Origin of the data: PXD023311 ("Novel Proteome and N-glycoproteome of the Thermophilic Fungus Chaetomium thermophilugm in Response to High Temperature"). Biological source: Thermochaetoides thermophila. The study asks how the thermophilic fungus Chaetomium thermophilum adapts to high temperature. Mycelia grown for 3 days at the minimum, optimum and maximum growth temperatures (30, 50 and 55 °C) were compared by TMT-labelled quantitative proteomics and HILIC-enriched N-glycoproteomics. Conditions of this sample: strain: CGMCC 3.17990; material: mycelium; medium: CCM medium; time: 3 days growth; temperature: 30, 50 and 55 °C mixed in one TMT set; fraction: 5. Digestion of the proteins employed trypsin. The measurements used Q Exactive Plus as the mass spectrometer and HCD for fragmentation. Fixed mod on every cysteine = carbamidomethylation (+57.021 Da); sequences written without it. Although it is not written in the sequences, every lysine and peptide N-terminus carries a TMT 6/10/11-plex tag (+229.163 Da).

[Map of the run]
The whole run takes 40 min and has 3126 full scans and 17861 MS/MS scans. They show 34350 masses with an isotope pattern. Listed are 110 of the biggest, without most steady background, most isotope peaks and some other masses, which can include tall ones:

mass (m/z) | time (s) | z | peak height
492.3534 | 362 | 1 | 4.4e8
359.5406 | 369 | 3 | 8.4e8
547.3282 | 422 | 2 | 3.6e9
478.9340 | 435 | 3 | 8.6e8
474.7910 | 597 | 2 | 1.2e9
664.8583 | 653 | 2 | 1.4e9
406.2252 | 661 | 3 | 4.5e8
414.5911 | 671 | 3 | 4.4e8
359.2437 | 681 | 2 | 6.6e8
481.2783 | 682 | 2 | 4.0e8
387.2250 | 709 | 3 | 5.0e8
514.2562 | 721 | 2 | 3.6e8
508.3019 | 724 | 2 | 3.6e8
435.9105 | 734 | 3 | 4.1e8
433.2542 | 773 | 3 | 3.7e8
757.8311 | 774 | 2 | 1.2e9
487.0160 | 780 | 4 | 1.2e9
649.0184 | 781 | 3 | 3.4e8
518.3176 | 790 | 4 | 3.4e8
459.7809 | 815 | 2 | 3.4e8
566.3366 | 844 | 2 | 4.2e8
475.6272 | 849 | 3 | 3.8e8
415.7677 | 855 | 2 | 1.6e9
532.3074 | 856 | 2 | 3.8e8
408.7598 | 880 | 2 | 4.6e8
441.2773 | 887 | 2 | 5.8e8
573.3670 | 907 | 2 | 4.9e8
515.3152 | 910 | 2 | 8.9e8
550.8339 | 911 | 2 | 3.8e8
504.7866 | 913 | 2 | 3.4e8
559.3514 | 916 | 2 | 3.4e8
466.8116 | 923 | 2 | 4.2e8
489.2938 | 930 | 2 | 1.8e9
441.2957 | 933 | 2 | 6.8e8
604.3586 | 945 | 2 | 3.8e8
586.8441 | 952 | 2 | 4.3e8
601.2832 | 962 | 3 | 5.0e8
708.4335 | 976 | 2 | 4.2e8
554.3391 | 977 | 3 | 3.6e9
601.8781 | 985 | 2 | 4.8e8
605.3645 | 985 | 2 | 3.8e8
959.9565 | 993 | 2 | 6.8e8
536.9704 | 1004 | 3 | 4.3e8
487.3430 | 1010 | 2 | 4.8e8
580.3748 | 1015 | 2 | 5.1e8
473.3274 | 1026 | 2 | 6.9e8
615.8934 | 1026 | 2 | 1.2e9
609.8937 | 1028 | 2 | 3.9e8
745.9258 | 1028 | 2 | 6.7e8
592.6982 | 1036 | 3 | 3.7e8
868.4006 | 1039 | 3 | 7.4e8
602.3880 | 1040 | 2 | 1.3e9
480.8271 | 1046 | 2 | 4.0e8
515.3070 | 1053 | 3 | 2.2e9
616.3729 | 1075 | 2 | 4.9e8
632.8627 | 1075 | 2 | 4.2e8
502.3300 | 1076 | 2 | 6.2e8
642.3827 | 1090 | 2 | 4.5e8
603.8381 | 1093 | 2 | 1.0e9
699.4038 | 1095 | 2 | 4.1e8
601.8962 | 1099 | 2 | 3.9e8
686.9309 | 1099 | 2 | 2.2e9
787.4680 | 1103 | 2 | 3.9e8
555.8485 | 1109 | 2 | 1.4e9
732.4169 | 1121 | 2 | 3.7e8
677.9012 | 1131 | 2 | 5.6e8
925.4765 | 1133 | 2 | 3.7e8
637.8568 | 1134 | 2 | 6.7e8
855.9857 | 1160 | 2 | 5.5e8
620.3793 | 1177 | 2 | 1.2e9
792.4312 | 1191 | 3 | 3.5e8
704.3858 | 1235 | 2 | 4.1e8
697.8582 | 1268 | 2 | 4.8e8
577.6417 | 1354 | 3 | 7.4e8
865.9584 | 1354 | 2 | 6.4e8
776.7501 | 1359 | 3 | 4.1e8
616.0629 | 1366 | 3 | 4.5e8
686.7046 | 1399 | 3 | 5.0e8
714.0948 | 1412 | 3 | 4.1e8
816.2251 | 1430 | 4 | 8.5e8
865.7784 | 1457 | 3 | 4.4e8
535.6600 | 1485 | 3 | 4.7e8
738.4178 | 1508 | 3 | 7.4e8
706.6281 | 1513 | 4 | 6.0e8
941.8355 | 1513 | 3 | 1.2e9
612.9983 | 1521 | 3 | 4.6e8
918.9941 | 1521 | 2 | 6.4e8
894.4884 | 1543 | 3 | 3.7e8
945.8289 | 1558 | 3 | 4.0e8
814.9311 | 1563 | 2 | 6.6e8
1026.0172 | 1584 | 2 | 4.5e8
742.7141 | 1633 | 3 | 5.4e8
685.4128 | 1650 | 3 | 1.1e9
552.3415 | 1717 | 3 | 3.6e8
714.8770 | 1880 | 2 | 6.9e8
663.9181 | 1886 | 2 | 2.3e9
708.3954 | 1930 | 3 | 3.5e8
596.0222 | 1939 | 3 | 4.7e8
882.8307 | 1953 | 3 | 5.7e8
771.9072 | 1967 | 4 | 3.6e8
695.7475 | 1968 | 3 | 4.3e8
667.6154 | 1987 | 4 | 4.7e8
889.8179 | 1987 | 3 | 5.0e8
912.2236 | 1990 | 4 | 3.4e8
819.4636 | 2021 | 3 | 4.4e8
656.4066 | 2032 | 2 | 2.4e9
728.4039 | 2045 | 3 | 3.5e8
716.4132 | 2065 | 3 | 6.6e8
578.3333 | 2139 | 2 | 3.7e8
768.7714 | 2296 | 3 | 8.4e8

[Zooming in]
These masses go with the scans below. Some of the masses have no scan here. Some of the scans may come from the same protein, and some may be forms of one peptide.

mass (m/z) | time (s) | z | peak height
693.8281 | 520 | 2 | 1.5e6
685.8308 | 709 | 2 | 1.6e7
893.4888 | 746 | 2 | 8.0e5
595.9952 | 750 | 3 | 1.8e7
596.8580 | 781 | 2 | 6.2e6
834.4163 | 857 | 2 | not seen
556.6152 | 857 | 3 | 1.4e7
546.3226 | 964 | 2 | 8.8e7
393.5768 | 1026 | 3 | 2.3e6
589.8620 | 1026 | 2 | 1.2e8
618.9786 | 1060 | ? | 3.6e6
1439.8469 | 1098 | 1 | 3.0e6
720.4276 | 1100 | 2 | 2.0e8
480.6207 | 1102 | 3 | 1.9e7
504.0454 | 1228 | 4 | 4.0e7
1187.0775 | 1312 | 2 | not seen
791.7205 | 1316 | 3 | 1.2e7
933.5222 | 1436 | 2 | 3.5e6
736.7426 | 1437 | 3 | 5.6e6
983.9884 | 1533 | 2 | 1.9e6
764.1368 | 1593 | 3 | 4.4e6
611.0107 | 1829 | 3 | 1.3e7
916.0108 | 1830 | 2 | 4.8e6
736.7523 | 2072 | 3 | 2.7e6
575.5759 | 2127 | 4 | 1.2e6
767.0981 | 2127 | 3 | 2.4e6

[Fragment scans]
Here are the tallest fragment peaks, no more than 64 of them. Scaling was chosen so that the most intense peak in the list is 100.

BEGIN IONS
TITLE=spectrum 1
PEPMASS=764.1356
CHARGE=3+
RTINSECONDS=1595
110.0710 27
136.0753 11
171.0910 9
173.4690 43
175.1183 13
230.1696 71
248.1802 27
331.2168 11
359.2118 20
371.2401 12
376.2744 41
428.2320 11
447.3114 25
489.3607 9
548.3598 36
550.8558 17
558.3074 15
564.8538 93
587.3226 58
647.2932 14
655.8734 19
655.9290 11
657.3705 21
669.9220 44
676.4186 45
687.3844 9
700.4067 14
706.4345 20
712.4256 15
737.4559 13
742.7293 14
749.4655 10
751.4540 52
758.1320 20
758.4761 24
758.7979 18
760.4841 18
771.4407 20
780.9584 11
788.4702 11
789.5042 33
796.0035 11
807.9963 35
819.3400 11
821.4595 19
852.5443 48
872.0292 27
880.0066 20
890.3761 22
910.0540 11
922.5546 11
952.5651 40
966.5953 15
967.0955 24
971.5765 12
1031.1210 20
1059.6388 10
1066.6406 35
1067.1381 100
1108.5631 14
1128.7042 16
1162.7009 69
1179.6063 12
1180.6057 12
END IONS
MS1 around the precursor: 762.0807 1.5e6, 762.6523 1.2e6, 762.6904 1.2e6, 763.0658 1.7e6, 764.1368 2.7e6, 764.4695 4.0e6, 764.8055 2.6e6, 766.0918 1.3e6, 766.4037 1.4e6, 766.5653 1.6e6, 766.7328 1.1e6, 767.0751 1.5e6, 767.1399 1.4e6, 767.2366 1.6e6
Best candidate: ELDLAKPIYLQTAK
Estimated confidence: 99%
Protein: S-adenosylmethionine synthase (CTHT_0009260, G0S098, Chaetomium thermophilum)
Assigned peaks: 376.2744 = y1 +K; 447.3114 = y2 +A; 548.3598 = y3 +T; 676.4186 = y4 +Q; 789.5042 = y5 +L; 952.5651 = y6 +Y; 1162.7009 = y8 +PI; 760.4841 = y9 2+ +K; 796.0035 = y10 2+ +A; 852.5443 = y11 2+ +L; 910.0540 = y12 2+ +D; 966.5953 = y13 2+ +L; 359.2118 = b1 +E; 587.3226 = b3 +LD; 700.4067 = b4 +L; 771.4407 = b5 +A; 1128.7042 = b6 +K; 564.8538 = b6 2+; 669.9220 = b8 2+ +PI; 751.4540 = b9 2+ +Y; 807.9963 = b10 2+ +L; 872.0292 = b11 2+ +Q; 922.5546 = b12 2+ +T; 331.2168 = a1; 758.1320 = p-H2O 3+; 136.0753 = immonium Y; 230.1696 = cleaved tag; 967.0955 = y13 2+ M+1

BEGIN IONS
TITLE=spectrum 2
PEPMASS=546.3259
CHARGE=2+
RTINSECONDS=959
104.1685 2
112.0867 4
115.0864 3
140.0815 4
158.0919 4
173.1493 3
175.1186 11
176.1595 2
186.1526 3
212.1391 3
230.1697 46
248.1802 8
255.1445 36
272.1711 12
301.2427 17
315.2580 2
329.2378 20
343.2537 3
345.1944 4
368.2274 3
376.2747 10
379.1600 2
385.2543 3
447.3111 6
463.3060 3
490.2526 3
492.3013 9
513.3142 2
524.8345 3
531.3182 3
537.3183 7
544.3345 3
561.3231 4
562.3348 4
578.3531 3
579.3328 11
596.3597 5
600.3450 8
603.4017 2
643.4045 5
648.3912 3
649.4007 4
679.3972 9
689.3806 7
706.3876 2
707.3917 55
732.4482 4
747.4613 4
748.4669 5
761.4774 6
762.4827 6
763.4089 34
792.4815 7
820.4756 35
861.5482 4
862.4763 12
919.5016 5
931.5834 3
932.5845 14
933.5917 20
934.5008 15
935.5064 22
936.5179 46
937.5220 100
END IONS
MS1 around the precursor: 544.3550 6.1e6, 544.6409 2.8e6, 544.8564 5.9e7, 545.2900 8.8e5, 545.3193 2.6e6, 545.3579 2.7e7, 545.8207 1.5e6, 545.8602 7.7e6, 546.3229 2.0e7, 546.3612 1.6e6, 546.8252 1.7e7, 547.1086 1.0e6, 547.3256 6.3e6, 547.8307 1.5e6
Best candidate: VYSQLPR
Estimated confidence: 90%
Protein: Uncharacterized protein (CTHT_0044120, G0S908, Chaetomium thermophilum)
Assigned peaks: 175.1186 = y1 +R; 272.1711 = y2 +P; 385.2543 = y3 +L; 513.3142 = y4 +Q; 600.3450 = y5 +S; 763.4089 = y6 +Y; 329.2378 = b1 +V; 492.3013 = b2 +Y; 579.3328 = b3 +S; 707.3917 = b4 +Q; 820.4756 = b5 +L; 158.0919 = y1-NH3; 255.1445 = y2-NH3; 368.2274 = y3-NH3; 561.3231 = b3-H2O; 689.3806 = b4-H2O; 301.2427 = a1; 679.3972 = a4; 792.4815 = a5; 537.3183 = p-H2O 2+; 379.1600 = YSQ internal; 112.0867 = immonium R-NH3; 230.1697 = cleaved tag

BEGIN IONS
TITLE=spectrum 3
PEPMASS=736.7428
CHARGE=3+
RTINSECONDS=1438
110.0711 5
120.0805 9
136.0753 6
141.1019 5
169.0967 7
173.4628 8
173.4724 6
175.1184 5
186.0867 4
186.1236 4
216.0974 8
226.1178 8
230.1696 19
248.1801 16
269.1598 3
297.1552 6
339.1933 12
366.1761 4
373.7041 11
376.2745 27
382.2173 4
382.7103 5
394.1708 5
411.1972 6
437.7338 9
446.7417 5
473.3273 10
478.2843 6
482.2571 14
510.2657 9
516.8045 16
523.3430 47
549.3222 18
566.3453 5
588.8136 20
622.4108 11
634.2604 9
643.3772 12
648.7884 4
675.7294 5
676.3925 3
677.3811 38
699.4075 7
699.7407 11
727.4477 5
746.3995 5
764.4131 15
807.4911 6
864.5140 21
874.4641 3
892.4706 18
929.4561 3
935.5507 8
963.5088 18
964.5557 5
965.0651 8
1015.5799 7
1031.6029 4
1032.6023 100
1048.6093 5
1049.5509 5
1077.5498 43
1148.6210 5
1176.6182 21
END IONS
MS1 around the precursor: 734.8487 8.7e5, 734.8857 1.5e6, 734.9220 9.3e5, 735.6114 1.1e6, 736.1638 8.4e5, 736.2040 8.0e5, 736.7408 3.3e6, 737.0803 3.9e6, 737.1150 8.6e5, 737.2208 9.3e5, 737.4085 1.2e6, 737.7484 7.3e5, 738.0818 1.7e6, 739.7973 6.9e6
Best candidate: FTAQSQANVPAGANVFK
Estimated confidence: 99%
Protein: Putative ATP-binding cassette (ABC) transporter protein (CTHT_0046530, G0S9N5, Chaetomium thermophilum)
Assigned peaks: 376.2745 = y1 +K; 523.3430 = y2 +F; 622.4108 = y3 +V; 807.4911 = y5 +AN; 864.5140 = y6 +G; 935.5507 = y7 +A; 1032.6023 = y8 +P; 516.8045 = y8 2+; 478.2843 = b2 +FT; 549.3222 = b3 +A; 677.3811 = b4 +Q; 764.4131 = b5 +S; 892.4706 = b6 +Q; 963.5088 = b7 +A; 1077.5498 = b8 +N; 1176.6182 = b9 +V; 1015.5799 = y8-NH3; 746.3995 = b5-H2O; 874.4641 = b6-H2O; 1049.5509 = a8; 1148.6210 = a9; 141.1019 = PA-CO internal; 169.0967 = PA internal; 186.0867 = AN internal; 216.0974 = QS internal; 226.1178 = PAG internal; 297.1552 = PAGA internal; 411.1972 = PAGAN internal; 510.2657 = PAGANV internal; 120.0805 = immonium F; 230.1696 = cleaved tag

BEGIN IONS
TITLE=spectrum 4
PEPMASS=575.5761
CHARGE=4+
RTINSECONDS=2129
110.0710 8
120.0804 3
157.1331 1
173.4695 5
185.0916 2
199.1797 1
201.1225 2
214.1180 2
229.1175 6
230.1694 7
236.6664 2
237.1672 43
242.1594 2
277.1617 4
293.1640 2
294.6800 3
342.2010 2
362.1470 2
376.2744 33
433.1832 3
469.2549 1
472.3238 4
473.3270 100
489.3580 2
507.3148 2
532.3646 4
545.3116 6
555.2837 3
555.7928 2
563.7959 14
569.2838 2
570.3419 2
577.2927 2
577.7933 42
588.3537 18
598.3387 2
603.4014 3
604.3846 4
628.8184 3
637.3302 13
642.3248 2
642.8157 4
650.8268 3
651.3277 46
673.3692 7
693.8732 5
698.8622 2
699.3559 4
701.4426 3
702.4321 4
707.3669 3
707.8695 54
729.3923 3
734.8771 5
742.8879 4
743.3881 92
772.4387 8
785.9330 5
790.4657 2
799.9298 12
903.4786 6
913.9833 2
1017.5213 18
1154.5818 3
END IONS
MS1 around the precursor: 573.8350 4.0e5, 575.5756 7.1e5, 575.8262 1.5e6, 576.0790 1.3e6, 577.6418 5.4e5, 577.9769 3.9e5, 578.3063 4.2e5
Best candidate: TVDQVMNHFLAIIDPK
Estimated confidence: 99%
Protein: RNA polymerase I-like protein (CTHT_0069730, G0SHE4, Chaetomium thermophilum)
Assigned peaks: 376.2744 = y1 +K; 473.3270 = y2 +P; 237.1672 = y2 2+; 588.3537 = y3 +D; 294.6800 = y3 2+; 701.4426 = y4 +I; 545.3116 = b3 +TVD; 673.3692 = b4 +Q; 772.4387 = b5 +V; 903.4786 = b6 +M; 1017.5213 = b7 +N; 1154.5818 = b8 +H; 577.7933 = b8 2+; 651.3277 = b9 2+ +F; 707.8695 = b10 2+ +L; 743.3881 = b11 2+ +A; 799.9298 = b12 2+ +I; 913.9833 = b14 2+ +ID; 570.3419 = y3-H2O; 569.2838 = b8-NH3 2+; 642.3248 = b9-H2O 2+; 642.8157 = b9-NH3 2+; 698.8622 = b10-H2O 2+; 699.3559 = b10-NH3 2+; 734.8771 = b11-NH3 2+; 201.1225 = ID-CO internal; 229.1175 = ID internal; 342.2010 = IID internal; 469.2549 = HFLA internal; 110.0710 = immonium H; 120.0804 = immonium F; 230.1694 = cleaved tag

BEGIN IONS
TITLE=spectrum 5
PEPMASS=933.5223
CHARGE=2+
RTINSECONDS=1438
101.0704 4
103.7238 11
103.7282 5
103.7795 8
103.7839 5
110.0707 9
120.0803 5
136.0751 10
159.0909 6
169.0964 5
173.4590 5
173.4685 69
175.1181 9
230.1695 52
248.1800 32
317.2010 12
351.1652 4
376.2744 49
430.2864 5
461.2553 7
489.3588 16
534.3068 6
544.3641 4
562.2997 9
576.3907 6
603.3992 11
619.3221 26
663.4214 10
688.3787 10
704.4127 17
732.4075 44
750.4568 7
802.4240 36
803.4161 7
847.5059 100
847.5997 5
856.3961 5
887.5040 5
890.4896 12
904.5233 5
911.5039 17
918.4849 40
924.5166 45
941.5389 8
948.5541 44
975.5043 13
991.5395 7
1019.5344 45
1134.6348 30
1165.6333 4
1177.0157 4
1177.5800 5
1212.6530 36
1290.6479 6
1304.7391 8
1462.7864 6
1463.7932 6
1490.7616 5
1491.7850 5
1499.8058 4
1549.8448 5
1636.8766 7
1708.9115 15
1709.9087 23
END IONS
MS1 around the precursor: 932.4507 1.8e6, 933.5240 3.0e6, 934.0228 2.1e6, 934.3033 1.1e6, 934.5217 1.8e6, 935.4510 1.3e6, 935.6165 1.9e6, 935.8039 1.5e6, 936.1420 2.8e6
Best candidate: SSGTGLWTPSSSLK
Estimated confidence: 99%
Protein: Phosphoglycerate mutase-like protein (CTHT_0035340, G0S6R6, Chaetomium thermophilum)
Assigned peaks: 376.2744 = y1 +K; 489.3588 = y2 +L; 576.3907 = y3 +S; 663.4214 = y4 +S; 750.4568 = y5 +S; 847.5059 = y6 +P; 948.5541 = y7 +T; 1134.6348 = y8 +W; 1304.7391 = y10 +GL; 1549.8448 = y13 +SGT; 317.2010 = b1 +S; 461.2553 = b3 +SG; 562.2997 = b4 +T; 619.3221 = b5 +G; 732.4075 = b6 +L; 918.4849 = b7 +W; 1019.5344 = b8 +T; 1290.6479 = b11 +PSS; 1490.7616 = b13 +SL; 534.3068 = a4; 704.4127 = a6; 890.4896 = a7; 991.5395 = a8; 924.5166 = p-H2O 2+; 159.0909 = immonium W; 230.1695 = cleaved tag

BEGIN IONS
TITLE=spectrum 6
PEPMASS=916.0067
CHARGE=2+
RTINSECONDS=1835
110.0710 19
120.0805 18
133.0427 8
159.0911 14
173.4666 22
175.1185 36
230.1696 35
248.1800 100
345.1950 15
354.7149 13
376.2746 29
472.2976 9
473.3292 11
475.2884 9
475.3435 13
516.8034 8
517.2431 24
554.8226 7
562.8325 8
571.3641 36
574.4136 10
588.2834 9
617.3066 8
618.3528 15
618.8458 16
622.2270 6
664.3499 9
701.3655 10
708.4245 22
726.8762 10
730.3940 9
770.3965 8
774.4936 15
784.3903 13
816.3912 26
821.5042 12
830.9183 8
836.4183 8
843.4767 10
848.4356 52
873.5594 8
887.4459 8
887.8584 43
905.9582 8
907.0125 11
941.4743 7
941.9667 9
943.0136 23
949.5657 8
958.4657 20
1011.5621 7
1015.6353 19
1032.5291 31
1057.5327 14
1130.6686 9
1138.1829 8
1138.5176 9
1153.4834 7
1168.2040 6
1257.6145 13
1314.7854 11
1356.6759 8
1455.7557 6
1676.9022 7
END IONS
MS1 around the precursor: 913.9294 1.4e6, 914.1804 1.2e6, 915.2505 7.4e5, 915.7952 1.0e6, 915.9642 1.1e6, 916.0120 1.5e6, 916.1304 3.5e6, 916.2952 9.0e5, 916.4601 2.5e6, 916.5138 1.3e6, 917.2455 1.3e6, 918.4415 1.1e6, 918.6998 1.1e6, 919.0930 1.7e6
Best candidate: N(+0.98)GDAIDAAVAEVVK
Estimated confidence: 90%
Protein: Uncharacterized protein (CTHT_0044120, G0S908, Chaetomium thermophilum)
Assigned peaks: 376.2746 = y1 +K; 475.3435 = y2 +V; 574.4136 = y3 +V; 774.4936 = y5 +AE; 873.5594 = y6 +V; 1015.6353 = y8 +AA; 1130.6686 = y9 +D; 1314.7854 = y11 +AI; 345.1950 = b1 +N(+0.98); 517.2431 = b3 +GD; 588.2834 = b4 +A; 701.3655 = b5 +I; 816.3912 = b6 +D; 958.4657 = b8 +AA; 1057.5327 = b9 +V; 1257.6145 = b11 +AE; 1356.6759 = b12 +V; 1455.7557 = b13 +V; 907.0125 = p-H2O 2+; 230.1696 = cleaved tag

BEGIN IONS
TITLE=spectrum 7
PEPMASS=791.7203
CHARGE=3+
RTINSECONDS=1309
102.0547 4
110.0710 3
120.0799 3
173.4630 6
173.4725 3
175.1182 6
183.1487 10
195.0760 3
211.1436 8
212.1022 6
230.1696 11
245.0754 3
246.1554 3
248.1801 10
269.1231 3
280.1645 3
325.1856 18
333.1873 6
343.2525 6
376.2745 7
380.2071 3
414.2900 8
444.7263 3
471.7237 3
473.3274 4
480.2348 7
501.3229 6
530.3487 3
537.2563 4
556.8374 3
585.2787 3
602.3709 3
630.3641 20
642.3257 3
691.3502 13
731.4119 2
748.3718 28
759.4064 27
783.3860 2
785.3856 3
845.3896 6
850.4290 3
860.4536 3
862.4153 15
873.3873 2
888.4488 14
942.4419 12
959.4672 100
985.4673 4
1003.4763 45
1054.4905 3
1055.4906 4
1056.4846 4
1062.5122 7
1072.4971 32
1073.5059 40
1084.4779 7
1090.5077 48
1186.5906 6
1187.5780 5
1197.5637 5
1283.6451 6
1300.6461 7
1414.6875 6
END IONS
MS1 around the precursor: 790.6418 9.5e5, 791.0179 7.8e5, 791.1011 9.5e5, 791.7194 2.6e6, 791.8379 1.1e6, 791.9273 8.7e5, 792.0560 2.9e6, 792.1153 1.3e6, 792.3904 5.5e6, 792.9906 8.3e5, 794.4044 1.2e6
Best candidate: IASEEEDSPLNPNGPNFSAR
Estimated confidence: 99%
Protein: Putative ATP-binding cassette (ABC) transporter protein (CTHT_0046530, G0S9N5, Chaetomium thermophilum)
Assigned peaks: 175.1182 = y1 +R; 246.1554 = y2 +A; 333.1873 = y3 +S; 691.3502 = y6 +PNF; 748.3718 = y7 +G; 862.4153 = y8 +N; 959.4672 = y9 +P; 480.2348 = y9 2+; 1073.5059 = y10 +N; 537.2563 = y10 2+; 1186.5906 = y11 +L; 1283.6451 = y12 +P; 642.3257 = y12 2+; 343.2525 = b1 +I; 414.2900 = b2 +A; 501.3229 = b3 +S; 630.3641 = b4 +E; 759.4064 = b5 +E; 888.4488 = b6 +E; 1003.4763 = b7 +D; 1090.5077 = b8 +S; 1300.6461 = b10 +PL; 1414.6875 = b11 +N; 845.3896 = y8-NH3; 942.4419 = y9-NH3; 471.7237 = y9-NH3 2+; 1055.4906 = y10-H2O; 1056.4846 = y10-NH3; 985.4673 = b7-H2O; 1072.4971 = b8-H2O; 473.3274 = a3; 602.3709 = a4; 731.4119 = a5; 860.4536 = a6; 1062.5122 = a8; 183.1487 = PL-CO internal; 211.1436 = PL internal; 212.1022 = NP internal; 245.0754 = ED internal; 269.1231 = PNG internal; 325.1856 = PLN internal; 102.0547 = immonium E; 120.0799 = immonium F; 230.1696 = cleaved tag

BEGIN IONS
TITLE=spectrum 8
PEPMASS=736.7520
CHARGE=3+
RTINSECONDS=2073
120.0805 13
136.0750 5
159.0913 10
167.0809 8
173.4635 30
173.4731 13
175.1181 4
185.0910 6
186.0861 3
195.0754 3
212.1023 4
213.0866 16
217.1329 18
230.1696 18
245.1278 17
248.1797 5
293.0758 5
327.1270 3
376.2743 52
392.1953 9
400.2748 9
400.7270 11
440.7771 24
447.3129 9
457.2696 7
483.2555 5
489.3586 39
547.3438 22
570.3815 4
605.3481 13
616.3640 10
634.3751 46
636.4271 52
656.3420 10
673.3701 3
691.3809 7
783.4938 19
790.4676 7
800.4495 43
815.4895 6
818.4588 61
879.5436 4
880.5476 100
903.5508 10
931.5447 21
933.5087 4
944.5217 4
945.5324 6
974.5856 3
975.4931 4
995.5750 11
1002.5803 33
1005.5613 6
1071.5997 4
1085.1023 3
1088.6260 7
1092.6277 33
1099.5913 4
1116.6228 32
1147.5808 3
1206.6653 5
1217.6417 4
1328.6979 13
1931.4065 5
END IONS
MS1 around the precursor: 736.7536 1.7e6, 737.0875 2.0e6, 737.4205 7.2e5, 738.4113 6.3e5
Best candidate: GLFSPSIANPDPFFLK
Estimated confidence: 99%
Protein: 1-phosphatidylinositol 4-kinase (CTHT_0010250, G0S0J6, Chaetomium thermophilum)
Assigned peaks: 376.2743 = y1 +K; 489.3586 = y2 +L; 636.4271 = y3 +F; 783.4938 = y4 +F; 880.5476 = y5 +P; 440.7771 = y5 2+; 995.5750 = y6 +D; 1092.6277 = y7 +P; 1206.6653 = y8 +N; 400.2748 = b2 +GL; 547.3438 = b3 +F; 634.3751 = b4 +S; 818.4588 = b6 +PS; 931.5447 = b7 +I; 1002.5803 = b8 +A; 1116.6228 = b9 +N; 1328.6979 = b11 +PD; 616.3640 = b4-H2O; 800.4495 = b6-H2O; 1099.5913 = b9-NH3; 790.4676 = a6; 903.5508 = a7; 974.5856 = a8; 1088.6260 = a9; 167.0809 = SP-H2O internal; 185.0910 = SP internal; 186.0861 = AN internal; 212.1023 = NP internal; 213.0866 = PD internal; 217.1329 = PF-CO internal; 245.1278 = PF internal; 327.1270 = NPD internal; 392.1953 = PFF internal; 483.2555 = PSIAN internal; 120.0805 = immonium F; 230.1696 = cleaved tag

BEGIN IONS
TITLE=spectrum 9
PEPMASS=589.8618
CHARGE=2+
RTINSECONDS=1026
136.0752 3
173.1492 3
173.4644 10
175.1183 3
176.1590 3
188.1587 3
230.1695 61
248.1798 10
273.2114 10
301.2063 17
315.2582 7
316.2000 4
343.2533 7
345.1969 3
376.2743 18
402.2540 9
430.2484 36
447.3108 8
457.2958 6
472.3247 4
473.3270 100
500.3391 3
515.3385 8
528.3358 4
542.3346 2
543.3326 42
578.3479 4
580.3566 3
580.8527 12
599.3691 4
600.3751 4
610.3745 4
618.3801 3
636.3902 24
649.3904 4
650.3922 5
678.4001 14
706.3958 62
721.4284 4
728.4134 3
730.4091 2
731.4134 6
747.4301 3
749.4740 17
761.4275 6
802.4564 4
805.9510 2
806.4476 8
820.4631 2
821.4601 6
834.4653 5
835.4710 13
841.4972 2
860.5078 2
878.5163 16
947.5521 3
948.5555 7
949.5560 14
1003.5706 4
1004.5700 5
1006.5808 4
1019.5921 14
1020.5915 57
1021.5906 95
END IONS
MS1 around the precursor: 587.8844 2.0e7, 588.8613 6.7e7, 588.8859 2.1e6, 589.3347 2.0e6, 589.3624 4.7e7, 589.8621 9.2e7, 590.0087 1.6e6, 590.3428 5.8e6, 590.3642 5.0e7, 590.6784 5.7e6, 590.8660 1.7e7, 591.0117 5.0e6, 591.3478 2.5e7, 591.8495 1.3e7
Best candidate: LNAAMAK isolated at M+2
Estimated confidence: 85%
Protein: S-adenosylmethionine synthase (CTHT_0009260, G0S098, Chaetomium thermophilum)
Assigned peaks: 376.2743 = y1 +K; 447.3108 = y2 +A; 578.3479 = y3 +M; 649.3904 = y4 +A; 834.4653 = y6 +NA; 343.2533 = b1 +L; 457.2958 = b2 +N; 528.3358 = b3 +A; 599.3691 = b4 +A; 730.4091 = b5 +M; 315.2582 = a1; 500.3391 = a3; 230.1695 = cleaved tag; 600.3751 = b4 M+1; 650.3922 = y4 M+1; 731.4134 = b5 M+1; 835.4710 = y6 M+1

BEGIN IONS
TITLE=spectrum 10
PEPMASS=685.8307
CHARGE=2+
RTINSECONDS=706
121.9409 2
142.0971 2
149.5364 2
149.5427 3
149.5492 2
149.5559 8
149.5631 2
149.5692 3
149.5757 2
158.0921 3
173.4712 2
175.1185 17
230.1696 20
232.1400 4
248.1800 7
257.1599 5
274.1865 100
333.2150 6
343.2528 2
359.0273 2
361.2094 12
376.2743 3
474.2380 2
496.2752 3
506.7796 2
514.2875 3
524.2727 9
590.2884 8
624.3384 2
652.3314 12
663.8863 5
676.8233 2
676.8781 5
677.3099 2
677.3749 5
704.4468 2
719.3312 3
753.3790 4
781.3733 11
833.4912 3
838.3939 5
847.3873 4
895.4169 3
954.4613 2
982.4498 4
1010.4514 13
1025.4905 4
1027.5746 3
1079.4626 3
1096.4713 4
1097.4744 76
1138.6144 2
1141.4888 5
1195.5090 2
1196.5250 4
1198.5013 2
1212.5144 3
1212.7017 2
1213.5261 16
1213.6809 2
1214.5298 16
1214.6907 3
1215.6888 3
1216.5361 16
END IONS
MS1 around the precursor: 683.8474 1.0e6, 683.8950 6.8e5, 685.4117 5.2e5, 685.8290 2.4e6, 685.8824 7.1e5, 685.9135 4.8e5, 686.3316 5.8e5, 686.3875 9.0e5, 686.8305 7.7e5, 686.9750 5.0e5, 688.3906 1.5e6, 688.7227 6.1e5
Best candidate: MYQEGGSDVR
Estimated confidence: 99%
Protein: enoyl-[acyl-carrier-protein] reductase (CTHT_0013250, G0S1D9, Chaetomium thermophilum)
Assigned peaks: 175.1185 = y1 +R; 274.1865 = y2 +V; 590.2884 = y6; 719.3312 = y7 +E; 847.3873 = y8 +Q; 1010.4514 = y9 +Y; 361.2094 = b1 +M; 524.2727 = b2 +Y; 652.3314 = b3 +Q; 781.3733 = b4 +E; 838.3939 = b5 +G; 895.4169 = b6 +G; 982.4498 = b7 +S; 1097.4744 = b8 +D; 158.0921 = y1-NH3; 257.1599 = y2-NH3; 1079.4626 = b8-H2O; 333.2150 = a1; 496.2752 = a2; 624.3384 = a3; 753.3790 = a4; 676.8233 = p-H2O 2+; 230.1696 = cleaved tag

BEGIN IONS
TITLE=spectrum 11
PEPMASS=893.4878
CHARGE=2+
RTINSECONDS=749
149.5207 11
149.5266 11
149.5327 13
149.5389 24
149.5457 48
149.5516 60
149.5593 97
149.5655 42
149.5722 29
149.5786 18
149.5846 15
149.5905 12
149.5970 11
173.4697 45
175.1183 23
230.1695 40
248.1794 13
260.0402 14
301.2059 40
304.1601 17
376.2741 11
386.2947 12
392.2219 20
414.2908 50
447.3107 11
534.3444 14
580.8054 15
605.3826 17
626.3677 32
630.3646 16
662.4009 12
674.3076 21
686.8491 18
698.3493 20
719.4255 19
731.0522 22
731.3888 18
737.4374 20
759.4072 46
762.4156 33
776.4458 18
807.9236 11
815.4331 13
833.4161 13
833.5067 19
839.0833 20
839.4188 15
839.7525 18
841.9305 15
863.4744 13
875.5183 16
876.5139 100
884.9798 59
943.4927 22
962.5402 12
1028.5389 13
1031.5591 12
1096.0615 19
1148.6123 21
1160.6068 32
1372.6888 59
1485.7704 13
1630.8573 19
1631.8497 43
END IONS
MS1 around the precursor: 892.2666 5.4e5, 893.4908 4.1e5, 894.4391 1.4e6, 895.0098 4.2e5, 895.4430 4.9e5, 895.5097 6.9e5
Best candidate: ALPDEKPGSEER
Estimated confidence: 99%
Protein: DUF2264 domain-containing protein (CTHT_0028140, G0S7H3, Chaetomium thermophilum)
Assigned peaks: 175.1183 = y1 +R; 304.1601 = y2 +E; 674.3076 = y6; 1031.5591 = y7 +K; 1160.6068 = y8 +E; 580.8054 = y8 2+; 1372.6888 = y10 +PD; 686.8491 = y10 2+; 1485.7704 = y11 +L; 301.2059 = b1 +A; 414.2908 = b2 +L; 626.3677 = b4 +PD; 386.2947 = a2; 884.9798 = p-NH3 2+; 230.1695 = cleaved tag

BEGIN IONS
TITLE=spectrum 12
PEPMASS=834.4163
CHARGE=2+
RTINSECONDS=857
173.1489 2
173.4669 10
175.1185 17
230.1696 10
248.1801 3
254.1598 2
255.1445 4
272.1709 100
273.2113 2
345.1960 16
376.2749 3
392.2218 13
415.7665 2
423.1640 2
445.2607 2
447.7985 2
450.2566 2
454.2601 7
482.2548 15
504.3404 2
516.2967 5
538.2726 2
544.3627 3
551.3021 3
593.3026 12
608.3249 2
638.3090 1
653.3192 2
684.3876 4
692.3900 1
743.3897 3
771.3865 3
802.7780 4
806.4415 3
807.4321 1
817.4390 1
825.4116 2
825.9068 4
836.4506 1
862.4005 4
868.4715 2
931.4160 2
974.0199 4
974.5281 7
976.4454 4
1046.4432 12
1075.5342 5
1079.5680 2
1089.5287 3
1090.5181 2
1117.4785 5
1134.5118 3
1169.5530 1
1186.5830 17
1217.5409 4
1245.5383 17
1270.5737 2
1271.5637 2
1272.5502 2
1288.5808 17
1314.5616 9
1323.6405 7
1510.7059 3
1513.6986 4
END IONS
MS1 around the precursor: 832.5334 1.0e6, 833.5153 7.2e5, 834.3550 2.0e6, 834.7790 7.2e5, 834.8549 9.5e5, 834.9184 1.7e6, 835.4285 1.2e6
Best candidate: DHPLNGPDAEAFR
Estimated confidence: 99%
Protein: Putative ATP-binding cassette (ABC) transporter protein (CTHT_0046530, G0S9N5, Chaetomium thermophilum)
Assigned peaks: 175.1185 = y1 +R; 593.3026 = y5; 862.4005 = y8 +GPD; 976.4454 = y9 +N; 1089.5287 = y10 +L; 1186.5830 = y11 +P; 1323.6405 = y12 +H; 345.1960 = b1 +D; 482.2548 = b2 +H; 692.3900 = b4 +PL; 806.4415 = b5 +N; 1075.5342 = b8 +GPD; 538.2726 = b8 2+; 638.3090 = b10 2+ +AE; 1169.5530 = y11-NH3; 653.3192 = y12-H2O 2+; 454.2601 = a2; 825.4116 = p-H2O 2+; 825.9068 = p-NH3 2+; 230.1696 = cleaved tag

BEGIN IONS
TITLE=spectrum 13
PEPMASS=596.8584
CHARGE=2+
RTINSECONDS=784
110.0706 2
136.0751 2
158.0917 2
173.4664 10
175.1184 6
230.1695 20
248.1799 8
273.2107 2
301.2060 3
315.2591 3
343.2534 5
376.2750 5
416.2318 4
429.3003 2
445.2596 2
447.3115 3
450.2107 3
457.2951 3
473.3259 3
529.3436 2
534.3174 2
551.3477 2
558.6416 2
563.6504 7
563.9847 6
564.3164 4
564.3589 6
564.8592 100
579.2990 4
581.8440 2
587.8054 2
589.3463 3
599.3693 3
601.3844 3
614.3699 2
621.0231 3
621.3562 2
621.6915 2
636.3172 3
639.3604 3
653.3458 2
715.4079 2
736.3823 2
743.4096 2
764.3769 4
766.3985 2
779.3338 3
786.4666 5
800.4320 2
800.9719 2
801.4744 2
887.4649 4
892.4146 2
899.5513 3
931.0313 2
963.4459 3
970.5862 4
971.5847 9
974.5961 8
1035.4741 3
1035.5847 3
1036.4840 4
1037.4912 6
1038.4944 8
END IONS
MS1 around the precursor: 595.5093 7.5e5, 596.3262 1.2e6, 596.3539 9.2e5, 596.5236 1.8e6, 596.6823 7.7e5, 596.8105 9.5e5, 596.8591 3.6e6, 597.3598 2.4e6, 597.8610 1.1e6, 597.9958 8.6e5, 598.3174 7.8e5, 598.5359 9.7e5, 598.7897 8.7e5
Best candidate: LNAAM(+15.99)AK
Estimated confidence: 90%
Protein: S-adenosylmethionine synthase (CTHT_0009260, G0S098, Chaetomium thermophilum)
Assigned peaks: 376.2750 = y1 +K; 447.3115 = y2 +A; 343.2534 = b1 +L; 457.2951 = b2 +N; 599.3693 = b4 +AA; 601.3844 = y4-CH4SO; 786.4666 = y6-CH4SO; 315.2591 = a1; 429.3003 = a2; 564.8592 = p-CH4SO 2+; 230.1695 = cleaved tag

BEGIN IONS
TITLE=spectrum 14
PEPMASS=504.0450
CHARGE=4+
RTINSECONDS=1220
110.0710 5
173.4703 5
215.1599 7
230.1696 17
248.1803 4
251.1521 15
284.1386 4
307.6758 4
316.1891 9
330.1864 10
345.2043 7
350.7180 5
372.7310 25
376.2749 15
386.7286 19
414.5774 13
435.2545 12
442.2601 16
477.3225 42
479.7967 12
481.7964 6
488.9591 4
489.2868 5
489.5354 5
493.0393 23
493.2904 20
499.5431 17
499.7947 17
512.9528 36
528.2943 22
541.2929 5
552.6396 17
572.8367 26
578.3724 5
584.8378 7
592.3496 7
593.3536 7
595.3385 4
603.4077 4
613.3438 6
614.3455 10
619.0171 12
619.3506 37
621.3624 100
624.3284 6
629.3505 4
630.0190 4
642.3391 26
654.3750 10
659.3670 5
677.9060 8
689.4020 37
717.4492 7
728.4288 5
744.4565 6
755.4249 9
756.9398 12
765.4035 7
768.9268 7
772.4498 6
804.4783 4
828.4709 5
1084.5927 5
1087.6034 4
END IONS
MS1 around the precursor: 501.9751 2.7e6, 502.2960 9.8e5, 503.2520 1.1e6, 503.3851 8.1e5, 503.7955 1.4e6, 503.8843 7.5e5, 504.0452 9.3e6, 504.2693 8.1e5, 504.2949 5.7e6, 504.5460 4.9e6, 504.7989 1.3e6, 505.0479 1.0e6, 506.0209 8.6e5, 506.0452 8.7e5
Best candidate: RDGTLPWLRPDTK
Estimated confidence: 99%
Protein: S-adenosylmethionine synthase (CTHT_0009260, G0S098, Chaetomium thermophilum)
Assigned peaks: 376.2749 = y1 +K; 477.3225 = y2 +T; 592.3496 = y3 +D; 689.4020 = y4 +P; 345.2043 = y4 2+; 479.7967 = y6 2+ +LR; 572.8367 = y7 2+ +W; 621.3624 = y8 2+ +P; 414.5774 = y8 3+; 677.9060 = y9 2+ +L; 728.4288 = y10 2+ +T; 756.9398 = y11 2+ +G; 251.1521 = b2 2+ +RD; 659.3670 = b4 +GT; 330.1864 = b4 2+; 772.4498 = b5 +L; 386.7286 = b5 2+; 435.2545 = b6 2+ +P; 528.2943 = b7 2+ +W; 584.8378 = b8 2+ +L; 442.2601 = b9 3+ +R; 768.9268 = b11 2+ +PD; 512.9528 = b11 3+; 828.4709 = y5-NH3; 541.2929 = b3-NH3; 642.3391 = b4-NH3; 755.4249 = b5-NH3; 654.3750 = b9-NH3 2+; 744.4565 = a5; 499.5431 = p-H2O 4+; 284.1386 = PW internal; 765.4035 = PWLRPD internal; 230.1696 = cleaved tag; 499.7947 = p-H2O 4+ M+1

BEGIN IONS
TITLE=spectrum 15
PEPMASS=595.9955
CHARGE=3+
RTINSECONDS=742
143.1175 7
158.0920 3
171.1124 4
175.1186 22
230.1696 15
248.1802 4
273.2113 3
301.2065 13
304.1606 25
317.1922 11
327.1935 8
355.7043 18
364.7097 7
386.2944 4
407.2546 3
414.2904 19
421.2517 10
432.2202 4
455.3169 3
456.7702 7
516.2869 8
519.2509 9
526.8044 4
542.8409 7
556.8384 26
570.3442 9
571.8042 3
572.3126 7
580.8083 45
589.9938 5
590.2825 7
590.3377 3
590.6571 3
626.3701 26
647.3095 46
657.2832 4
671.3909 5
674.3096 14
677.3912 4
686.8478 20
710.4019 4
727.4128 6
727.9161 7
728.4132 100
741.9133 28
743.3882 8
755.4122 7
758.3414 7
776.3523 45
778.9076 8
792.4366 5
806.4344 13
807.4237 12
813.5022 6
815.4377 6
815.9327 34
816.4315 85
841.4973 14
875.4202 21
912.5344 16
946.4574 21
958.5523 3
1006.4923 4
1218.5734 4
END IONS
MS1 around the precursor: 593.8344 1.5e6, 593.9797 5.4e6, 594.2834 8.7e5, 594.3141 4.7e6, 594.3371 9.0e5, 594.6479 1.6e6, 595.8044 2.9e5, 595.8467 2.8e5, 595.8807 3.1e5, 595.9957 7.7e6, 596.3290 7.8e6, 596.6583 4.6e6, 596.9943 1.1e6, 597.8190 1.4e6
The same neutral mass as scan 11, in a different charge state and at about the same time. The peaks in common include scan 11's b1, b2, b4, y1, y2, y6, y8 2+ and y10 2+.
Best candidate: ALPDEKPGSEER
Estimated confidence: 99%
Protein: DUF2264 domain-containing protein (CTHT_0028140, G0S7H3, Chaetomium thermophilum)
Assigned peaks: 175.1186 = y1 +R; 304.1606 = y2 +E; 674.3096 = y6; 516.2869 = y7 2+ +K; 580.8083 = y8 2+ +E; 686.8478 = y10 2+ +PD; 743.3882 = y11 2+ +L; 301.2065 = b1 +A; 414.2904 = b2 +L; 626.3701 = b4 +PD; 755.4122 = b5 +E; 556.8384 = b6 2+ +K; 677.3912 = b9 2+ +PGS; 741.9133 = b10 2+ +E; 806.4344 = b11 2+ +E; 158.0920 = y1-NH3; 657.2832 = y6-NH3; 571.8042 = y8-H2O 2+; 273.2113 = a1; 386.2944 = a2; 727.4128 = a5; 589.9938 = p-H2O 3+; 230.1696 = cleaved tag

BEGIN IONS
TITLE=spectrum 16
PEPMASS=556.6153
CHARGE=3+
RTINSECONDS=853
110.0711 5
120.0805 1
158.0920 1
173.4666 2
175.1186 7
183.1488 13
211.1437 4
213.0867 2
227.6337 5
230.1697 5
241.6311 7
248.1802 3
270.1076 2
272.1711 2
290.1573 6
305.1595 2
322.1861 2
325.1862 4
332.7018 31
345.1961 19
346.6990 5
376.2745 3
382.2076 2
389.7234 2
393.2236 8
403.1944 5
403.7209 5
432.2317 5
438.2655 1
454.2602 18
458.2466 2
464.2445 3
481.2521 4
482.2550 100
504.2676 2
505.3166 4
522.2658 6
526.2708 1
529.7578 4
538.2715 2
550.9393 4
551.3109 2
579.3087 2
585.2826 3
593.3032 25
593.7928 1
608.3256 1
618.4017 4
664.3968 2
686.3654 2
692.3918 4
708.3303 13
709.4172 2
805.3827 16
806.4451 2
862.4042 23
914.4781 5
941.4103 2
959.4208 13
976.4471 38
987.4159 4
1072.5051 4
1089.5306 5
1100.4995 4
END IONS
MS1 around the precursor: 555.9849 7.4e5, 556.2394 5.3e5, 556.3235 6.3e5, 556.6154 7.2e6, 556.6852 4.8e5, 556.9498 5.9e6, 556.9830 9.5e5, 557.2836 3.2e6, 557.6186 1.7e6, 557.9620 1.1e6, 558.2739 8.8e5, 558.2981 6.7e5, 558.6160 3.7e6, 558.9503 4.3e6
The same neutral mass as scan 12, in a different charge state and at about the same time. The peaks in common include scan 12's b2, b4, b8 2+, y1, y5, y8, y9 and y10.
Best candidate: DHPLNGPDAEAFR
Estimated confidence: 99%
Protein: Putative ATP-binding cassette (ABC) transporter protein (CTHT_0046530, G0S9N5, Chaetomium thermophilum)
Assigned peaks: 175.1186 = y1 +R; 322.1861 = y2 +F; 393.2236 = y3 +A; 522.2658 = y4 +E; 593.3032 = y5 +A; 708.3303 = y6 +D; 805.3827 = y7 +P; 403.1944 = y7 2+; 862.4042 = y8 +G; 976.4471 = y9 +N; 1089.5306 = y10 +L; 593.7928 = y11 2+ +P; 345.1961 = b1 +D; 482.2550 = b2 +H; 241.6311 = b2 2+; 579.3087 = b3 +P; 290.1573 = b3 2+; 692.3918 = b4 +L; 346.6990 = b4 2+; 403.7209 = b5 2+ +N; 432.2317 = b6 2+ +G; 538.2715 = b8 2+ +PD; 158.0920 = y1-NH3; 305.1595 = y2-NH3; 959.4208 = y9-NH3; 1072.5051 = y10-NH3; 585.2826 = y11-NH3 2+; 464.2445 = b2-H2O; 529.7578 = b8-NH3 2+; 454.2602 = a2; 551.3109 = a3; 664.3968 = a4; 550.9393 = p-NH3 3+; 183.1488 = PL-CO internal; 211.1437 = PL internal; 213.0867 = PD internal; 270.1076 = GPD internal; 325.1862 = PLN internal; 382.2076 = PLNG internal; 110.0711 = immonium H; 120.0805 = immonium F; 230.1697 = cleaved tag

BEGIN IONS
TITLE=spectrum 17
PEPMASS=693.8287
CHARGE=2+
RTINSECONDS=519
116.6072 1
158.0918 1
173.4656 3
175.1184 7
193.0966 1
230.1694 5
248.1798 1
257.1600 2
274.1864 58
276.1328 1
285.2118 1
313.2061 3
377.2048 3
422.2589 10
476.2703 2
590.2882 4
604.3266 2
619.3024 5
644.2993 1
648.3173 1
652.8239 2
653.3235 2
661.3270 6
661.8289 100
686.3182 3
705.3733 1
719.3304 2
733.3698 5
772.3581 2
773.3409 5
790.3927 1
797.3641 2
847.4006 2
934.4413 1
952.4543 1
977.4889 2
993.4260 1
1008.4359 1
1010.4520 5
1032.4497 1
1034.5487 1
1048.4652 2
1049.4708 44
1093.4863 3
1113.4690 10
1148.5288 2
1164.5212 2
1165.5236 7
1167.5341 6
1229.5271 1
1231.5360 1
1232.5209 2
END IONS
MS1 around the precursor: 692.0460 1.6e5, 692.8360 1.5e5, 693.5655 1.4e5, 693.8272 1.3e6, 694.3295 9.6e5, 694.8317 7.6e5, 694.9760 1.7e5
Against scan 10, this peptide measures about 16.00 Da heavier. The peaks in common include that scan's y1, y2, y6, y7 and y9. Shifted by that mass: scan 10's b1 to 377.2048, b4 to 797.3641, b8 to 1113.4690.
Best candidate: M(+15.99)YQEGGSDVR
Estimated confidence: 99%
Protein: enoyl-[acyl-carrier-protein] reductase (CTHT_0013250, G0S1D9, Chaetomium thermophilum)
Assigned peaks: 175.1184 = y1 +R; 274.1864 = y2 +V; 590.2882 = y6; 719.3304 = y7 +E; 1010.4520 = y9 +YQ; 377.2048 = b1 +M(+15.99); 797.3641 = b4 +YQE; 1113.4690 = b8; 158.0918 = y1-NH3; 257.1600 = y2-NH3; 993.4260 = y9-NH3; 476.2703 = b2-CH4SO; 604.3266 = b3-CH4SO; 733.3698 = b4-CH4SO; 790.3927 = b5-CH4SO; 934.4413 = b7-CH4SO; 1049.4708 = b8-CH4SO; 661.8289 = p-CH4SO 2+; 230.1694 = cleaved tag

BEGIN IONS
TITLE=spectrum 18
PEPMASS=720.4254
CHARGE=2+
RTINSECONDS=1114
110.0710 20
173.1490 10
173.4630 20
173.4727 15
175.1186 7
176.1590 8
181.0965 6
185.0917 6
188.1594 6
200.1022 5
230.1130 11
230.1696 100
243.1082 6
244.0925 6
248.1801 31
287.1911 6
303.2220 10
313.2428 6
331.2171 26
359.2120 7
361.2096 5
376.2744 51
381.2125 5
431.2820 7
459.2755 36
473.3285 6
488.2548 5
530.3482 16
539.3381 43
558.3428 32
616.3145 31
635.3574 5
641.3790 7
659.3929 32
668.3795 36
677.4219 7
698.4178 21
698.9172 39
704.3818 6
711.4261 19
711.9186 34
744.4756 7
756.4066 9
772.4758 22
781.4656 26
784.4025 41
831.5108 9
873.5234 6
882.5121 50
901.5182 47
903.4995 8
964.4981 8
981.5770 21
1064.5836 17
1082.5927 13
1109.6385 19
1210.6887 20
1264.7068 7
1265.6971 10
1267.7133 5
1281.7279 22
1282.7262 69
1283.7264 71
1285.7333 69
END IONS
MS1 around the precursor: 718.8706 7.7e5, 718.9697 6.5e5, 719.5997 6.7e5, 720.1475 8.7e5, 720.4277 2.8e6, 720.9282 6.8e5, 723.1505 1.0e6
Best candidate: TQVTIEYK
Estimated confidence: 99%
Protein: S-adenosylmethionine synthase (CTHT_0009260, G0S098, Chaetomium thermophilum)
Assigned peaks: 376.2744 = y1 +K; 539.3381 = y2 +Y; 668.3795 = y3 +E; 781.4656 = y4 +I; 882.5121 = y5 +T; 981.5770 = y6 +V; 1109.6385 = y7 +Q; 331.2171 = b1 +T; 459.2755 = b2 +Q; 558.3428 = b3 +V; 659.3929 = b4 +T; 772.4758 = b5 +I; 901.5182 = b6 +E; 1064.5836 = b7 +Y; 641.3790 = b4-H2O; 303.2220 = a1; 431.2820 = a2; 530.3482 = a3; 744.4756 = a5; 873.5234 = a6; 711.4261 = p-H2O 2+; 711.9186 = p-NH3 2+; 230.1696 = cleaved tag

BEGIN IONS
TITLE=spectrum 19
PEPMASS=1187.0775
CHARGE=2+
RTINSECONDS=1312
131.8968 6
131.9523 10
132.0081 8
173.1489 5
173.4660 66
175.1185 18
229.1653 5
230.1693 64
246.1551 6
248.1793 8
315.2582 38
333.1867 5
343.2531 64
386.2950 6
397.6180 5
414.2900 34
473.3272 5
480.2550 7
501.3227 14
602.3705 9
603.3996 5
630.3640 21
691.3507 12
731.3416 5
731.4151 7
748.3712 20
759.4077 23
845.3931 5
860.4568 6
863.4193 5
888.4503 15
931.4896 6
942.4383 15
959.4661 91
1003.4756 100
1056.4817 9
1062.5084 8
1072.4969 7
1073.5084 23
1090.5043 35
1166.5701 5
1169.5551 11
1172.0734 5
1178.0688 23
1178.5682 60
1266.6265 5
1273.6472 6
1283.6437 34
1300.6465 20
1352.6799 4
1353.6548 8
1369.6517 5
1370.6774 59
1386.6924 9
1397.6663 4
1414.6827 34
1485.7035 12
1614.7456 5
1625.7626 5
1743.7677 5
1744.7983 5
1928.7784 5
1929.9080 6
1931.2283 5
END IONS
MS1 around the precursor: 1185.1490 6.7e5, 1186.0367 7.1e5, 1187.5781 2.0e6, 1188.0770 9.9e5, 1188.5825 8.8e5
The same neutral mass as scan 7, in a different charge state and at about the same time. Shared peaks include scan 7's y1, y2, y3, y6, y7, y9, y10 and y12.
Best candidate: IASEEEDSPLNPNGPNFSAR
Estimated confidence: 99%
Protein: Putative ATP-binding cassette (ABC) transporter protein (CTHT_0046530, G0S9N5, Chaetomium thermophilum)
Assigned peaks: 175.1185 = y1 +R; 246.1551 = y2 +A; 333.1867 = y3 +S; 480.2550 = y4 +F; 691.3507 = y6 +PN; 748.3712 = y7 +G; 959.4661 = y9 +PN; 1073.5084 = y10 +N; 1283.6437 = y12 +PL; 1370.6774 = y13 +S; 1485.7035 = y14 +D; 1614.7456 = y15 +E; 343.2531 = b1 +I; 414.2900 = b2 +A; 501.3227 = b3 +S; 630.3640 = b4 +E; 759.4077 = b5 +E; 888.4503 = b6 +E; 1003.4756 = b7 +D; 1090.5043 = b8 +S; 1300.6465 = b10 +PL; 1414.6827 = b11 +N; 731.3416 = y7-NH3; 845.3931 = y8-NH3; 942.4383 = y9-NH3; 1056.4817 = y10-NH3; 1266.6265 = y12-NH3; 1353.6548 = y13-NH3; 1072.4969 = b8-H2O; 1169.5551 = b9-H2O; 1397.6663 = b11-NH3; 315.2582 = a1; 386.2950 = a2; 473.3272 = a3; 602.3705 = a4; 731.4151 = a5; 860.4568 = a6; 1062.5084 = a8; 1386.6924 = a11; 1178.0688 = p-H2O 2+; 1178.5682 = p-NH3 2+; 230.1693 = cleaved tag

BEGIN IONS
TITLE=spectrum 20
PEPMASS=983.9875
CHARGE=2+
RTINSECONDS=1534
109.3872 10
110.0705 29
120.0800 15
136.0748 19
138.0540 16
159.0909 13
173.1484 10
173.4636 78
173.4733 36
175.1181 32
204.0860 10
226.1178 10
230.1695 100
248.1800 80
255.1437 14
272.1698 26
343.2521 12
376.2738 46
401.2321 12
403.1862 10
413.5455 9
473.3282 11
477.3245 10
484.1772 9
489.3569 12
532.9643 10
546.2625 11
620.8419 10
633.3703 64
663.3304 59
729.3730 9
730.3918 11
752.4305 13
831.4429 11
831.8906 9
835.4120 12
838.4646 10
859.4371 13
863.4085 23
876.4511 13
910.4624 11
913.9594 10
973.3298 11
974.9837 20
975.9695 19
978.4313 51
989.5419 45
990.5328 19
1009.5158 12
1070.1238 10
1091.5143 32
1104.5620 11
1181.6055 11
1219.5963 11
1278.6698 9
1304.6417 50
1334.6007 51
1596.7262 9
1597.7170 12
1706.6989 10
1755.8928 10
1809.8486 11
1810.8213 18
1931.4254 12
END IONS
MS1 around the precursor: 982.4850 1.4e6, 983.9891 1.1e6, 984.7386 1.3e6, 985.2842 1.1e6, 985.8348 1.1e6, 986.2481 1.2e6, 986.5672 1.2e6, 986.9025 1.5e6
Best candidate: GNFDAEDIQDVYVPR
Estimated confidence: 99%
Protein: RNA polymerase I-like protein (CTHT_0069730, G0SHE4, Chaetomium thermophilum)
Assigned peaks: 175.1181 = y1 +R; 272.1698 = y2 +P; 633.3703 = y5 +VYV; 876.4511 = y7 +QD; 989.5419 = y8 +I; 1104.5620 = y9 +D; 1304.6417 = y11 +AE; 401.2321 = b2 +GN; 663.3304 = b4 +FD; 863.4085 = b6 +AE; 978.4313 = b7 +D; 1091.5143 = b8 +I; 1334.6007 = b10 +QD; 1596.7262 = b12 +VY; 255.1437 = y2-NH3; 730.3918 = y6-H2O; 859.4371 = y7-NH3; 831.8906 = y14-H2O 2+; 835.4120 = a6; 974.9837 = p-H2O 2+; 120.0800 = immonium F; 136.0748 = immonium Y; 230.1695 = cleaved tag; 1597.7170 = b12 M+1

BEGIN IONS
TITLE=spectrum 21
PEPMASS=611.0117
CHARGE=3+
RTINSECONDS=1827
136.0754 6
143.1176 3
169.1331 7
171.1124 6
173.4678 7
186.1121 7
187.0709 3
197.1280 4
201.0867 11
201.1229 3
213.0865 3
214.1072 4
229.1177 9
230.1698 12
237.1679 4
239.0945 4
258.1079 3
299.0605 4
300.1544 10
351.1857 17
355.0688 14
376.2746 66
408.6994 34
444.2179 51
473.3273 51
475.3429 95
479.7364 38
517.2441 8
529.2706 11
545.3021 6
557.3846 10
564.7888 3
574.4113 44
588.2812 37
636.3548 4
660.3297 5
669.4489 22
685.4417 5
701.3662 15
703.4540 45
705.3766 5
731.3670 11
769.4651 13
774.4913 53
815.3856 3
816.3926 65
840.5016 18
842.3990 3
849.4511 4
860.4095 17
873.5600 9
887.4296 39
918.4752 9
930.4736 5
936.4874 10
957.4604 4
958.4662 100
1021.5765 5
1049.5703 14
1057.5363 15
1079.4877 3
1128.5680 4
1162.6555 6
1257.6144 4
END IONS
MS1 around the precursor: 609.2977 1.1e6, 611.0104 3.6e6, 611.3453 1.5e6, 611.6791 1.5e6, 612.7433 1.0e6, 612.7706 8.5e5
The same neutral mass as scan 6, in a different charge state and at about the same time. Shared peaks include scan 6's b8, b9, b11, y1, y2, y3, y5 and y6.
Best candidate: N(+0.98)GDAIDAAVAEVVK
Estimated confidence: 98%
Protein: Uncharacterized protein (CTHT_0044120, G0S908, Chaetomium thermophilum)
Assigned peaks: 376.2746 = y1 +K; 475.3429 = y2 +V; 574.4113 = y3 +V; 703.4540 = y4 +E; 774.4913 = y5 +A; 873.5600 = y6 +V; 517.2441 = b3 +N(+0.98)GD; 588.2812 = b4 +A; 701.3662 = b5 +I; 816.3926 = b6 +D; 887.4296 = b7 +A; 958.4662 = b8 +A; 1057.5363 = b9 +V; 1128.5680 = b10 +A; 1257.6144 = b11 +E; 557.3846 = y3-NH3; 685.4417 = y4-H2O; 930.4736 = a8; 143.1176 = AV-CO internal; 171.1124 = AV internal; 187.0709 = DA internal; 201.0867 = AE internal; 201.1229 = ID-CO internal; 229.1177 = ID internal; 258.1079 = DAA internal; 300.1544 = DAI internal; 230.1698 = cleaved tag

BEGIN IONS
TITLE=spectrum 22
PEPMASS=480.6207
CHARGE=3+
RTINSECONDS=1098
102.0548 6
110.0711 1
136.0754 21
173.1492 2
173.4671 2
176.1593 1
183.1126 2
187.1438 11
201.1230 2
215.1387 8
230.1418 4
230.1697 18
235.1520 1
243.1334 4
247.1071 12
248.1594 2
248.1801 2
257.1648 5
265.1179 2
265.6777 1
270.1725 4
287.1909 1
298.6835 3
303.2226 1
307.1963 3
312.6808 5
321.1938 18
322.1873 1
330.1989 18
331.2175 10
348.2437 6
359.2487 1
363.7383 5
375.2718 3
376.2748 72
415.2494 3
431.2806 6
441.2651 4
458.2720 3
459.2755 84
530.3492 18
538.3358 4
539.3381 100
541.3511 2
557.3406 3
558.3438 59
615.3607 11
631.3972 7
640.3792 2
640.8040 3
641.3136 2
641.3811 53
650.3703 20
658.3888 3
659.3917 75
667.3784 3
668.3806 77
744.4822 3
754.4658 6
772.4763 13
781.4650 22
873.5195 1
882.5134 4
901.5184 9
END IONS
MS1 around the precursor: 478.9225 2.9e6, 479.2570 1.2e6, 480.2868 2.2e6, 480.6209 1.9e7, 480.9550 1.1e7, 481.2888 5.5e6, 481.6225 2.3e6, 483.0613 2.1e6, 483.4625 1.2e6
The same neutral mass as scan 18, at another charge and at about the same time. Recurring here: that scan's b4, b5, b6, y1, y2, y3, y4 and y5.
Best candidate: TQVTIEYK
Estimated confidence: 99%
Protein: S-adenosylmethionine synthase (CTHT_0009260, G0S098, Chaetomium thermophilum)
Assigned peaks: 376.2748 = y1 +K; 539.3381 = y2 +Y; 270.1725 = y2 2+; 668.3806 = y3 +E; 781.4650 = y4 +I; 882.5134 = y5 +T; 331.2175 = b1 +T; 459.2755 = b2 +Q; 558.3438 = b3 +V; 659.3917 = b4 +T; 772.4763 = b5 +I; 901.5184 = b6 +E; 359.2487 = y1-NH3; 650.3703 = y3-H2O; 441.2651 = b2-H2O; 641.3811 = b4-H2O; 754.4658 = b5-H2O; 303.2226 = a1; 431.2806 = a2; 530.3492 = a3; 631.3972 = a4; 744.4822 = a5; 873.5195 = a6; 183.1126 = VT-H2O internal; 187.1438 = TI-CO internal; 201.1230 = VT internal; 215.1387 = TI internal; 243.1334 = IE internal; 102.0548 = immonium E; 136.0754 = immonium Y; 230.1697 = cleaved tag

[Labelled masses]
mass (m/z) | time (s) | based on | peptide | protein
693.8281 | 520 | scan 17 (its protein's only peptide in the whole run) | M(+15.99)YQEGGSDVR | enoyl-[acyl-carrier-protein] reductase (G0S1D9) (rests on one peptide)
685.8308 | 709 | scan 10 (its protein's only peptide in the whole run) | MYQEGGSDVR | enoyl-[acyl-carrier-protein] reductase (G0S1D9) (rests on one peptide)
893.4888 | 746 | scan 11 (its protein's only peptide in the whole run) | ALPDEKPGSEER | DUF2264 domain-containing protein (G0S7H3) (rests on one peptide)
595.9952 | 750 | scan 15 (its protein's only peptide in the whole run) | ALPDEKPGSEER | DUF2264 domain-containing protein (G0S7H3) (rests on one peptide)
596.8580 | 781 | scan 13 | LNAAM(+15.99)AK | S-adenosylmethionine synthase (G0S098)
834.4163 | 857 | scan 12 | DHPLNGPDAEAFR | Putative ATP-binding cassette (ABC) transporter protein (G0S9N5)
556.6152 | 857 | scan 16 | DHPLNGPDAEAFR | Putative ATP-binding cassette (ABC) transporter protein (G0S9N5)
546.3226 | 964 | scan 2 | VYSQLPR | Uncharacterized protein (G0S908)
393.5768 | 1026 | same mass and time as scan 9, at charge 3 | LNAAMAK isolated at M+2 | S-adenosylmethionine synthase (G0S098)
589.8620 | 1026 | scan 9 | LNAAMAK isolated at M+2 | S-adenosylmethionine synthase (G0S098)
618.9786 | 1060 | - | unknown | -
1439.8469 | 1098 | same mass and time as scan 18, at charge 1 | TQVTIEYK | S-adenosylmethionine synthase (G0S098)
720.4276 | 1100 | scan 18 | TQVTIEYK | S-adenosylmethionine synthase (G0S098)
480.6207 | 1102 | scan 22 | TQVTIEYK | S-adenosylmethionine synthase (G0S098)
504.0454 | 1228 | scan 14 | RDGTLPWLRPDTK | S-adenosylmethionine synthase (G0S098)
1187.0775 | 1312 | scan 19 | IASEEEDSPLNPNGPNFSAR | Putative ATP-binding cassette (ABC) transporter protein (G0S9N5)
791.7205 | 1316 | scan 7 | IASEEEDSPLNPNGPNFSAR | Putative ATP-binding cassette (ABC) transporter protein (G0S9N5)
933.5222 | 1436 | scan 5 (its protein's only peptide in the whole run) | SSGTGLWTPSSSLK | Phosphoglycerate mutase-like protein (G0S6R6) (rests on one peptide)
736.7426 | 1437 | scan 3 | FTAQSQANVPAGANVFK | Putative ATP-binding cassette (ABC) transporter protein (G0S9N5)
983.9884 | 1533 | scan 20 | GNFDAEDIQDVYVPR | RNA polymerase I-like protein (G0SHE4)
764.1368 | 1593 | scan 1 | ELDLAKPIYLQTAK | S-adenosylmethionine synthase (G0S098)
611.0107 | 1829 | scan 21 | N(+0.98)GDAIDAAVAEVVK | Uncharacterized protein (G0S908)
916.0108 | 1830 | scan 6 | N(+0.98)GDAIDAAVAEVVK | Uncharacterized protein (G0S908)
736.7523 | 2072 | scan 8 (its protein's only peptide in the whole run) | GLFSPSIANPDPFFLK | 1-phosphatidylinositol 4-kinase (G0S0J6) (rests on one peptide)
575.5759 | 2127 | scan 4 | TVDQVMNHFLAIIDPK | RNA polymerase I-like protein (G0SHE4)
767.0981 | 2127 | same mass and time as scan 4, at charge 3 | TVDQVMNHFLAIIDPK | RNA polymerase I-like protein (G0SHE4)

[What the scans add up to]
- Scans 1, 9, 13, 14, 18 and 22: 4 peptides of S-adenosylmethionine synthase (CTHT_0009260, G0S098, Chaetomium thermophilum). These scans cover residues 163-169, 172-192 and 366-379 of its 399 residues.
- Scans 2, 6 and 21: 2 peptides of Uncharacterized protein (CTHT_0044120, G0S908, Chaetomium thermophilum). These scans cover residues 70-76 and 147-160 of its 334 residues.
- Scans 3, 7, 12, 16 and 19: 3 peptides of Putative ATP-binding cassette (ABC) transporter protein (CTHT_0046530, G0S9N5, Chaetomium thermophilum). These scans cover residues 113-149 and 507-519 of its 1552 residues.
- Scans 4 and 20: 2 peptides of RNA polymerase I-like protein (CTHT_0069730, G0SHE4, Chaetomium thermophilum). These scans cover residues 112-127 and 238-252 of its 443 residues.